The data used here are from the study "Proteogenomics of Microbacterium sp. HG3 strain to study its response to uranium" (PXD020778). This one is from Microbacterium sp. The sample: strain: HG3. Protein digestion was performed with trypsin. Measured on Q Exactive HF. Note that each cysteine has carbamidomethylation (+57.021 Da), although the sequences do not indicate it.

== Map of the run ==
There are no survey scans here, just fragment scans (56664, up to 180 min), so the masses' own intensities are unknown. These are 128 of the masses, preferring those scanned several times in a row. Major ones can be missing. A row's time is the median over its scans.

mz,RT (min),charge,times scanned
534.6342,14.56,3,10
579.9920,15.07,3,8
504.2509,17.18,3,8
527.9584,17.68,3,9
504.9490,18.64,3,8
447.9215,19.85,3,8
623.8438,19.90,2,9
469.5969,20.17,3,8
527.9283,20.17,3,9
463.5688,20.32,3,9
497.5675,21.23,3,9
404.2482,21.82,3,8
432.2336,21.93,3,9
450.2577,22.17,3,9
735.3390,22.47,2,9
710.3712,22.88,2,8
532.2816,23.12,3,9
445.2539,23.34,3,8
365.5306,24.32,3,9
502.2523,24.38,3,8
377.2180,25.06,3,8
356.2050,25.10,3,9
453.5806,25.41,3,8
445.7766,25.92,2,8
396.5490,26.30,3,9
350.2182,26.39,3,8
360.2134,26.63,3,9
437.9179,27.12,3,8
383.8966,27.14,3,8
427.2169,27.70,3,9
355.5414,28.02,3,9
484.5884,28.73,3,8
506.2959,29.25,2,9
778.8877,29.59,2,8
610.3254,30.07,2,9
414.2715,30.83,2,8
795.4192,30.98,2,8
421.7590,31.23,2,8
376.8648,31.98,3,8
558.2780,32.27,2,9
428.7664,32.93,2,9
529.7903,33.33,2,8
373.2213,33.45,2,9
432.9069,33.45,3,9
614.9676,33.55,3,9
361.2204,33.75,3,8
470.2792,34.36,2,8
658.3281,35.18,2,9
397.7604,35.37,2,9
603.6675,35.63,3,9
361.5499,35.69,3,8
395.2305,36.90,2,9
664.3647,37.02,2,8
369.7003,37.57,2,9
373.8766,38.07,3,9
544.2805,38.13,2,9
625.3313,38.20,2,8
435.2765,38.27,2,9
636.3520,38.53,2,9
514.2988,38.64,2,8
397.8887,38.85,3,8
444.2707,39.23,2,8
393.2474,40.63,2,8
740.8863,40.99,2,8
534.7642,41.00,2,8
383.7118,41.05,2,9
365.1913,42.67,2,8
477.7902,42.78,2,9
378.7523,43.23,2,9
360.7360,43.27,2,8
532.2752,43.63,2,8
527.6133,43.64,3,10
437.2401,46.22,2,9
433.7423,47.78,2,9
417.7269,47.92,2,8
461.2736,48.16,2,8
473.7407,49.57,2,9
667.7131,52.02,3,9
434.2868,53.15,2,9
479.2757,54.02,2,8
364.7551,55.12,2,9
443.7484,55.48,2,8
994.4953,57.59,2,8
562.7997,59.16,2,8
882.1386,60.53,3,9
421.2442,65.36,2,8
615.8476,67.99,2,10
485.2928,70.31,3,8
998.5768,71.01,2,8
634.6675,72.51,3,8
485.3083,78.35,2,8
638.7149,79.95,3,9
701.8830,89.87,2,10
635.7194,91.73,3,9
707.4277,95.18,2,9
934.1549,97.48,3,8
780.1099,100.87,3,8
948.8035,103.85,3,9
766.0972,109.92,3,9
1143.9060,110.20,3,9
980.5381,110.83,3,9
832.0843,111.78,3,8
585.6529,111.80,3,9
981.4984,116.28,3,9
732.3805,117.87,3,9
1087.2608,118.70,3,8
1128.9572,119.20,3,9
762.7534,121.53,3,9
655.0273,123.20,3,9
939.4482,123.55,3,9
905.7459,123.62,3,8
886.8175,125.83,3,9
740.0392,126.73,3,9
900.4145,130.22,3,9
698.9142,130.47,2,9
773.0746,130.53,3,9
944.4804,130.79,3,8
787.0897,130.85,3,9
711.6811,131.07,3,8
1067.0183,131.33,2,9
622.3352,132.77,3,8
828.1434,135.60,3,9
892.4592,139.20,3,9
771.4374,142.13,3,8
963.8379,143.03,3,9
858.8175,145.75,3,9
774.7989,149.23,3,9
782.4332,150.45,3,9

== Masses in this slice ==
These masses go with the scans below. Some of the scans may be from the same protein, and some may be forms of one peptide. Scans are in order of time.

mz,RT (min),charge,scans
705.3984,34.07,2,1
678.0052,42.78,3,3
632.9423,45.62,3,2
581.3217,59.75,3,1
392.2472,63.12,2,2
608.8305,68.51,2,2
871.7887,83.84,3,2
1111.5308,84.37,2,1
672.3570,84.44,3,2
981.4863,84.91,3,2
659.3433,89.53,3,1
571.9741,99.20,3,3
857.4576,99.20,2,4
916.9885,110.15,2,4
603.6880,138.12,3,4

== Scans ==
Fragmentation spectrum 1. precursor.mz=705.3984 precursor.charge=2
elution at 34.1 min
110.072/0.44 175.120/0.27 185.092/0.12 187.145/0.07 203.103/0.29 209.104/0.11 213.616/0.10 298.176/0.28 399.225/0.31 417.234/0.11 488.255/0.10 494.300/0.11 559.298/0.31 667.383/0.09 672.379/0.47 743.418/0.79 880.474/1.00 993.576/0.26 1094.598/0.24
Matched peaks:
y8 880.474
y7 743.418
y6 672.379
immonium H 110.072
b4-H2O 399.225
y5 559.298
b2 203.103
b3-H2O 298.176
y1 175.120
y9 993.576
y10 1094.598
b2-H2O 185.092
b4 417.234
int. HA 209.104
y4 488.255
b6 667.383
Proposed sequence: TTLTLHAIANAQR
How sure: secure, 99%
Source protein: Recombinase RecA (recA, A0ACD4B200, Microbacterium maritypicum)

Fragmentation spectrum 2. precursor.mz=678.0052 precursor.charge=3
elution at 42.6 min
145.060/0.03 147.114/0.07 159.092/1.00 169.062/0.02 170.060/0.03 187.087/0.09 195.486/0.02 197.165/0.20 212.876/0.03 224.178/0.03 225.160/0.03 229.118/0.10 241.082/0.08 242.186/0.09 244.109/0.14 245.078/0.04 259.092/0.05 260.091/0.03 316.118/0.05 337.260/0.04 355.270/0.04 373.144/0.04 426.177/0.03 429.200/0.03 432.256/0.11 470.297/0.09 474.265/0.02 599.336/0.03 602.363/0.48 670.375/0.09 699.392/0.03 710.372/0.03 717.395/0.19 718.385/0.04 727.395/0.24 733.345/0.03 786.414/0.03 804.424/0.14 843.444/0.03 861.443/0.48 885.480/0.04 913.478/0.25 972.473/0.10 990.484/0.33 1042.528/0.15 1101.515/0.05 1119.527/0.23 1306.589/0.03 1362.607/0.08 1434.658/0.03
Matched peaks:
immonium W 159.092
y5 602.363
y8 861.443
y9 990.484
b8 913.478
b7 727.395
y10 1119.527
y6 717.395
b9 1042.528
int. GW 244.109
y7 804.424
y3 432.256
y9-H2O 972.473
int. LD 229.118
b6 670.375
b4 470.297
b2 242.186
int. EE-H2O 241.082
y1 147.114
y10-H2O 1101.515
int. EE 259.092
a8 885.480
int. DE 245.078
b3 355.270
b3-H2O 337.260
b2-H2O 224.178
int. LDEA 429.200
b2-NH3 225.160
b5 599.336
y7-H2O 786.414
b7-NH3 710.372
int. GS 145.060
Proposed sequence: KLLDEAGWEEGSDGIREK
How sure: secure, 99%

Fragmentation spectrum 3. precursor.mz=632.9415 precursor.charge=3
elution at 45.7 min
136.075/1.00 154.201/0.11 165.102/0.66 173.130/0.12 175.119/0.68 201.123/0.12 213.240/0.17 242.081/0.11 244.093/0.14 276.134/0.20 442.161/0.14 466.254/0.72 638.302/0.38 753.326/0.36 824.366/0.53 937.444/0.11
Matched peaks:
immonium Y 136.075
y4 466.254
y1 175.119
y8 824.366
y6 638.302
y7 753.326
b2 276.134
int. GGE 244.093
int. YYD 442.161
y9 937.444
Proposed sequence: FQGGEYYDLADGDGPHR
How sure: probable, 90%

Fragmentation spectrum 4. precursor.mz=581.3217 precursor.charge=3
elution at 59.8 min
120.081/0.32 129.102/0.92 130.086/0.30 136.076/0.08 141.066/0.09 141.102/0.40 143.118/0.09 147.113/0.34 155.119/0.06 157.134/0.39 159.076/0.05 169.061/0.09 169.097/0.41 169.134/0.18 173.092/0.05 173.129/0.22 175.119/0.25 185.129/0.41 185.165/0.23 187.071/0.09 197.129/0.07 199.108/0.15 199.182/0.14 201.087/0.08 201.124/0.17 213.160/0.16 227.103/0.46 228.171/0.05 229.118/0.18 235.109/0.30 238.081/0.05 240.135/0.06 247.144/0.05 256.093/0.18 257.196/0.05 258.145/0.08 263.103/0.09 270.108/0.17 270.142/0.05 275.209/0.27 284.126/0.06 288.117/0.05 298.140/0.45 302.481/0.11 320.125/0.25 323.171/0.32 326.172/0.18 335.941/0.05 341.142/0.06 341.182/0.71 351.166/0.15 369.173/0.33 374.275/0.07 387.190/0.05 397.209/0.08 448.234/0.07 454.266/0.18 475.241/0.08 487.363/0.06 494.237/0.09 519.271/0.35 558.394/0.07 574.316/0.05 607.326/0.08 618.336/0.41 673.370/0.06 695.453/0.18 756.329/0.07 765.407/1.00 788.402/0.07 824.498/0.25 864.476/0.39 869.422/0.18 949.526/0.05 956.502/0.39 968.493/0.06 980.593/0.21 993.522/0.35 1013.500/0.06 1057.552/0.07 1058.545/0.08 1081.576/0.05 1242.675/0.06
Matched peaks:
y1-H2O 129.102
y1 147.113
b4-H2O 369.173
immonium F 120.081
y1-NH3 130.086
y2 275.209
y7 824.498
y9 980.593
b3-H2O 256.093
y6 695.453
b2-H2O 169.061
b2 187.071
y3 374.275
y5 558.394
y4 487.363
y11 1242.675
a2 159.076
b4 387.190
y2-H2O 257.196
Proposed sequence: EGSLIDFGVEHAIVKK
How sure: secure, 99%
Source protein: Recombinase RecA (recA, A0ACD4B200, Microbacterium maritypicum)

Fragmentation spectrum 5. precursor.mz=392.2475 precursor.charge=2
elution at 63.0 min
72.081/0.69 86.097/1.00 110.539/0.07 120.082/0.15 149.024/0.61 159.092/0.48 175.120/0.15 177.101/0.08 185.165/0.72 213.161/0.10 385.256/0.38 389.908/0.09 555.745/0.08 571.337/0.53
Matched peaks: no ion series assigned
Proposed sequence: none found

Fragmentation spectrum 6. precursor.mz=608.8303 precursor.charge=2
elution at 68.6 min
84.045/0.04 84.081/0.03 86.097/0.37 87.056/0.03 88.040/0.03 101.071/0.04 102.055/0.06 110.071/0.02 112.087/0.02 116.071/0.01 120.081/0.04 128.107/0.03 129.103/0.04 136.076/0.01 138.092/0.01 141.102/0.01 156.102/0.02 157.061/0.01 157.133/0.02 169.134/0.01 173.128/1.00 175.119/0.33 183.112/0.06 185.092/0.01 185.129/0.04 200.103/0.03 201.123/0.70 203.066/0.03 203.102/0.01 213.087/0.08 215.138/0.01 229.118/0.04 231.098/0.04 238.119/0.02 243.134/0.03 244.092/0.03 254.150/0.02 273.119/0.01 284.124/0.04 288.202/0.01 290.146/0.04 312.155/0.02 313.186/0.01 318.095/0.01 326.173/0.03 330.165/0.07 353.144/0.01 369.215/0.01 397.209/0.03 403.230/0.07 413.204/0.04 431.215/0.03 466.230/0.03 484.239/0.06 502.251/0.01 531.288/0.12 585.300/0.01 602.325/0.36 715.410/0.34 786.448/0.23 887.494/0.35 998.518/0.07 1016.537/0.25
Matched peaks:
a2 173.128
b2 201.123
immonium L/I 86.097
y5 602.325
y8 887.494
y6 715.410
y1 175.119
y9 1016.537
y7 786.448
y4 531.288
int. ET-H2O 213.087
y9-H2O 998.518
b3 330.165
y3 403.230
immonium E 102.055
b5-H2O 484.239
b2-H2O 183.112
int. ID 229.118
b4-H2O 413.204
y2 290.146
immonium E-H2O 84.045
int. AL 185.129
immonium Q 101.071
int. ET 231.098
int. LE 243.134
int. AQ 200.103
b4 431.215
immonium D 88.040
b3-H2O 312.155
int. AL-CO 157.133
immonium R-NH3 112.087
b5 502.251
int. ET-CO 203.102
int. LAQ 313.186
y5-NH3 585.300
y2-NH3 273.119
int. LE-CO 215.138
Proposed sequence: SLETALAQIDR
How sure: secure, 99%
Source protein: Recombinase RecA (recA, A0ACD4B200, Microbacterium maritypicum)

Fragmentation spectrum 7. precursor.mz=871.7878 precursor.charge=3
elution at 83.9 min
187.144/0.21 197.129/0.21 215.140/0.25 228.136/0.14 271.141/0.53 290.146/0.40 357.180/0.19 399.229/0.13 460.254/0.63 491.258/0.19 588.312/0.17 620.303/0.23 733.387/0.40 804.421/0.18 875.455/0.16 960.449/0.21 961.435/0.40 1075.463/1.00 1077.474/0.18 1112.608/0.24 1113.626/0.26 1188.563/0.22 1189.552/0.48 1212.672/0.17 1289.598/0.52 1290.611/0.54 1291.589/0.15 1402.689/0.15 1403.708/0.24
Matched peaks:
y9 1075.463
y4 460.254
y11 isotope 1290.611
y11 1289.598
y2 290.146
int. LT 215.140
b12 1112.608
y10 1188.563
int. LT-CO 187.144
int. PV 197.129
y8 960.449
int. LDAG 357.180
y5 588.312
y12 1402.689
b4 399.229
Proposed sequence: VALDAGKPVGFGVLTLDDEQQGLDR
How sure: probable, 90%
Source protein: 6,7-dimethyl-8-ribityllumazine synthase (ribH, A0ACD4B305, Microbacterium maritypicum)

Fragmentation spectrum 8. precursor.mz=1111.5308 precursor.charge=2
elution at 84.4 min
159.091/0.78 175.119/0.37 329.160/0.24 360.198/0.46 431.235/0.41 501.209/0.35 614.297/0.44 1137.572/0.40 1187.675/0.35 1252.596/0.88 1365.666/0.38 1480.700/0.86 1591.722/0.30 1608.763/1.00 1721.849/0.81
Matched peaks:
y15 1608.763
y12 1252.596
y14 1480.700
y16 1721.849
immonium W 159.091
y3 360.198
b6 614.297
y4 431.235
y11 1137.572
y13 1365.666
y1 175.119
b5 501.209
y15-NH3 1591.722
int. AWA 329.160
Proposed sequence: GDAWAIQDLDSTNGTFVAGQR
How sure: probable, 90%

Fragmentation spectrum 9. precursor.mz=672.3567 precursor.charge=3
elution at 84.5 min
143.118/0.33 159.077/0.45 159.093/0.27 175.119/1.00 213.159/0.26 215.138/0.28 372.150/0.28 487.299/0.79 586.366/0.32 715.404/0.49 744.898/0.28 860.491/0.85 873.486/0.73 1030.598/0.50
Matched peaks:
y1 175.119
y4 487.299
y8 873.486
y6 715.404
int. SA 159.077
y5 586.366
int. LT 215.138
immonium W 159.093
b2 213.159
Proposed sequence: VLTWNTAGEAVSAEVIAQR
How sure: probable, 90%

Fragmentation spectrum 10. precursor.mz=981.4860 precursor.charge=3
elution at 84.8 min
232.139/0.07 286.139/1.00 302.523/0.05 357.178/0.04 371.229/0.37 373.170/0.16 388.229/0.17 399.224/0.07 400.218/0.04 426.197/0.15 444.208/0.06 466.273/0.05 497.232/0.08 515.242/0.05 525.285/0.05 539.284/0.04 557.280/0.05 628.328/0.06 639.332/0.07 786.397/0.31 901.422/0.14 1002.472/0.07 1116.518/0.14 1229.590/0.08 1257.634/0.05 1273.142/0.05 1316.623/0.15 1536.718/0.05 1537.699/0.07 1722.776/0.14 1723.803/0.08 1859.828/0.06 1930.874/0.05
Matched peaks:
b3 286.139
a4 371.229
y8 786.397
y4 388.229
int. GDIS 373.170
y13 1316.623
y17 1722.776
y11 1116.518
y9 901.422
y12 1229.590
y7 639.332
y10 1002.472
y2 232.139
b4 399.224
b7 628.328
int. INTD 444.208
y18 1859.828
y15 1536.718
y5 525.285
y19 1930.874
b6-H2O 539.284
Proposed sequence: IGDISAAVATIAHGEGYSINTDFGGHGVGR
How sure: secure, 99%

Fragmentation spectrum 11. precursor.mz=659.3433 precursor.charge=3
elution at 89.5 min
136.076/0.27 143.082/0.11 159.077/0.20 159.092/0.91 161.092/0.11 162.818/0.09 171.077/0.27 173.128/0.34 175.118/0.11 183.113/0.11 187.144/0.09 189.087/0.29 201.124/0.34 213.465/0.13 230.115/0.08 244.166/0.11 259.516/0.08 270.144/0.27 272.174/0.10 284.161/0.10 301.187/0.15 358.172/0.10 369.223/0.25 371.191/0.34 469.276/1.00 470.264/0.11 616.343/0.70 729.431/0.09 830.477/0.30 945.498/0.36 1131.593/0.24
Matched peaks:
y5 469.276
immonium W 159.092
y6 616.343
y9 945.498
b4-H2O 371.191
int. TV-CO 173.128
int. TV 201.124
y8 830.477
b2 189.087
b3-H2O 270.144
b2-H2O 171.077
y10 1131.593
int. TG 159.077
y3 301.187
int. TV-H2O 183.113
y2 244.166
b5-H2O 470.264
a2 161.092
int. TGAQ 358.172
y3-NH3 284.161
y7 729.431
int. TGA 230.115
Proposed sequence: STVTVTGAQWDTLFPAGPK
How sure: secure, 99%

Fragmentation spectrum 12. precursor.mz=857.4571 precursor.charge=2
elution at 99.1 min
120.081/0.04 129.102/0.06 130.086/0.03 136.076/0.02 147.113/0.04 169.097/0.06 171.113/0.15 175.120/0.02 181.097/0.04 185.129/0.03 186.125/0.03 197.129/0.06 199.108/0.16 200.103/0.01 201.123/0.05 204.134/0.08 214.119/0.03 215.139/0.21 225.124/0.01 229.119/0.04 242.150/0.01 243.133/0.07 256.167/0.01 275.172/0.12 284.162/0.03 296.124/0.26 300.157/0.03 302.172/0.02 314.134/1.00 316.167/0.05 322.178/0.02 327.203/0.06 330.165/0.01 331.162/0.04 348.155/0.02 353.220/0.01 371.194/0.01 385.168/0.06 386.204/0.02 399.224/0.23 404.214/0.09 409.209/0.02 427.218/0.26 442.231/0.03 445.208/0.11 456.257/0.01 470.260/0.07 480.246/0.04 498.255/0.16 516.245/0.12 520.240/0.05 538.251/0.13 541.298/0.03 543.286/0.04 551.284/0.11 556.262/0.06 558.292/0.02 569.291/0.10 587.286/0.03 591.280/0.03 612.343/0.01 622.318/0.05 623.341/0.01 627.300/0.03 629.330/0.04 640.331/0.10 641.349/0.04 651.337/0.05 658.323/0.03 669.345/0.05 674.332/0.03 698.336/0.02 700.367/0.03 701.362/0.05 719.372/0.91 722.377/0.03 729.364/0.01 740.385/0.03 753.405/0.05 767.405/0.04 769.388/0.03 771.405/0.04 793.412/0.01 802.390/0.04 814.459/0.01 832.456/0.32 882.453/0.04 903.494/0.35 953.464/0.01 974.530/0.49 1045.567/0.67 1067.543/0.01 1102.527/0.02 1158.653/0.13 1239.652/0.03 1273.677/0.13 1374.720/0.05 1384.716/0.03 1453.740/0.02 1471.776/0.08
Matched peaks:
int. PTD 314.134
y7 719.372
y11 1045.567
y10 974.530
y9 903.494
y8 832.456
int. LPTD 427.218
int. PTD-H2O 296.124
a2 215.139
int. PT 199.108
int. PTDIA 498.255
int. PT-CO 171.113
y12 1158.653
y13 1273.677
b5-H2O 538.251
y3 275.172
int. PAFEA 516.245
int. PAFE 445.208
y5 551.284
int. PTDIAA 569.291
y4 404.214
y15 1471.776
y2 204.134
b2 243.133
int. IAAA 327.203
int. PA 169.097
y1-H2O 129.102
b5 556.262
y7-H2O 701.362
y14 1374.720
y6 622.318
int. PAF 316.167
int. DI-CO 201.123
b6-H2O 651.337
b6 669.345
immonium F 120.081
int. DI 229.119
y1 147.113
int. PT-H2O 181.097
a6 641.349
b9 882.453
int. AAA 214.119
y2-H2O 186.125
b7-H2O 722.377
int. DIA 300.157
y1-NH3 130.086
b7 740.385
int. IA 185.129
int. AFE 348.155
b3-H2O 322.178
y4-H2O 386.204
int. IAA 256.167
int. TDI 330.165
b2-H2O 225.124
int. DIAA 371.194
int. AALP 353.220
b8-H2O 793.412
Proposed sequence: ELPTDIAAALPAFEAGK
How sure: secure, 99%

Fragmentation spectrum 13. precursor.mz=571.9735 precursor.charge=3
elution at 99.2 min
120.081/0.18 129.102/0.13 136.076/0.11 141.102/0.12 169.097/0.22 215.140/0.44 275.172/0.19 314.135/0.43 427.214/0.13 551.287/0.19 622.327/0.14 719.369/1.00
The same neutral mass as scan 12, at another charge and at about the same time. Recurring here: scan 12's y3, y5, y6 and y7.
Matched peaks:
y7 719.369
a2 215.140
int. PTD 314.135
int. PA 169.097
y3 275.172
y5 551.287
immonium F 120.081
y6 622.327
y1-H2O 129.102
int. PA-CO 141.102
Proposed sequence: ELPTDIAAALPAFEAGK
How sure: probable, 90%

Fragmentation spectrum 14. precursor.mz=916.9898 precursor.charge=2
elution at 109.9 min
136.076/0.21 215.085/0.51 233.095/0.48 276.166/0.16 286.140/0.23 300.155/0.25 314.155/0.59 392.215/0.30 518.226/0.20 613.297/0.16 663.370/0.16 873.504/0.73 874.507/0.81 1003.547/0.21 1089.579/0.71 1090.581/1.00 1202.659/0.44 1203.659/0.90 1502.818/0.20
Matched peaks:
y9 isotope 874.507
y9 873.504
y11 1089.579
b3-H2O 314.155
b2-H2O 215.085
b2 233.095
y12 1202.659
y4 392.215
int. ADI 300.155
int. VAD 286.140
b5 518.226
b6-H2O 613.297
y7 663.370
Proposed sequence: MTVADIISEPLSAIGTSK
How sure: probable, 90%

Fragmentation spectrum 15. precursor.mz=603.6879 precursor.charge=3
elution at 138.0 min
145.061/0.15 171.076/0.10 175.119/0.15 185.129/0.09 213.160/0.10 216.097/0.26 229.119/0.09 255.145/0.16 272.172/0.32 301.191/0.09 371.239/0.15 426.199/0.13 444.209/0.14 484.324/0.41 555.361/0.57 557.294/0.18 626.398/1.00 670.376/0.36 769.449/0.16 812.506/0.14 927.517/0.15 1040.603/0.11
Matched peaks:
y6 626.398
y5 555.361
y4 484.324
b7 670.376
y2 272.172
b3 216.097
b6 557.294
y2-NH3 255.145
b8 769.449
y3 371.239
y9 927.517
y1 175.119
b2 145.061
y8 812.506
b5 444.209
b5-H2O 426.199
y10 1040.603
int. IV 213.160
int. ID 229.119
int. AI 185.129
Proposed sequence: SGAIDLIVIDSVAALVPR
How sure: secure, 99%
Source protein: Recombinase RecA (recA, A0ACD4B200, Microbacterium maritypicum)

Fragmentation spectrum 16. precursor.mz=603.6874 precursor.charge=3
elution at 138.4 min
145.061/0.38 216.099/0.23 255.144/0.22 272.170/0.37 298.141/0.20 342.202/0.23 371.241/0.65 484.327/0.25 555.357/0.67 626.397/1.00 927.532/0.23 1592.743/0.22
Same precursor as scan 15 and at about the same time. The peaks in common include scan 15's b2, b3, y2, y3, y4, y5, y6 and y9.
Matched peaks:
y6 626.397
y5 555.357
y3 371.241
b2 145.061
y2 272.170
y4 484.327
int. IDL 342.202
b3 216.099
y9 927.532
y2-NH3 255.144
Proposed sequence: SGAIDLIVIDSVAALVPR
How sure: probable, 90%
Source protein: Recombinase RecA (recA, A0ACD4B200, Microbacterium maritypicum)

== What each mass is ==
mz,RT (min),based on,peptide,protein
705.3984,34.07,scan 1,TTLTLHAIANAQR,recA
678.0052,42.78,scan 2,KLLDEAGWEEGSDGIREK,-
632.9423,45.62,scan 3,FQGGEYYDLADGDGPHR,-
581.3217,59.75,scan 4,EGSLIDFGVEHAIVKK,recA
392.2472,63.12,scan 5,unknown,-
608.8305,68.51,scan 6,SLETALAQIDR,recA
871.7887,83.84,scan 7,VALDAGKPVGFGVLTLDDEQQGLDR,ribH
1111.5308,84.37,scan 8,GDAWAIQDLDSTNGTFVAGQR,-
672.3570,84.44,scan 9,VLTWNTAGEAVSAEVIAQR,-
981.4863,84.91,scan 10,IGDISAAVATIAHGEGYSINTDFGGHGVGR,-
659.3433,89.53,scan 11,STVTVTGAQWDTLFPAGPK,-
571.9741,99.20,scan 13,ELPTDIAAALPAFEAGK,-
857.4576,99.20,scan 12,ELPTDIAAALPAFEAGK,-
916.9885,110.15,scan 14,MTVADIISEPLSAIGTSK,-
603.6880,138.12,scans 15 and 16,SGAIDLIVIDSVAALVPR,recA

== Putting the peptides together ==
- Scans 1, 4, 6, 15 and 16: 4 peptides of Recombinase RecA (recA, A0ACD4B200, Microbacterium maritypicum). These scans cover residues 10-20, 74-86, 136-153 and 272-287 of its 349 residues.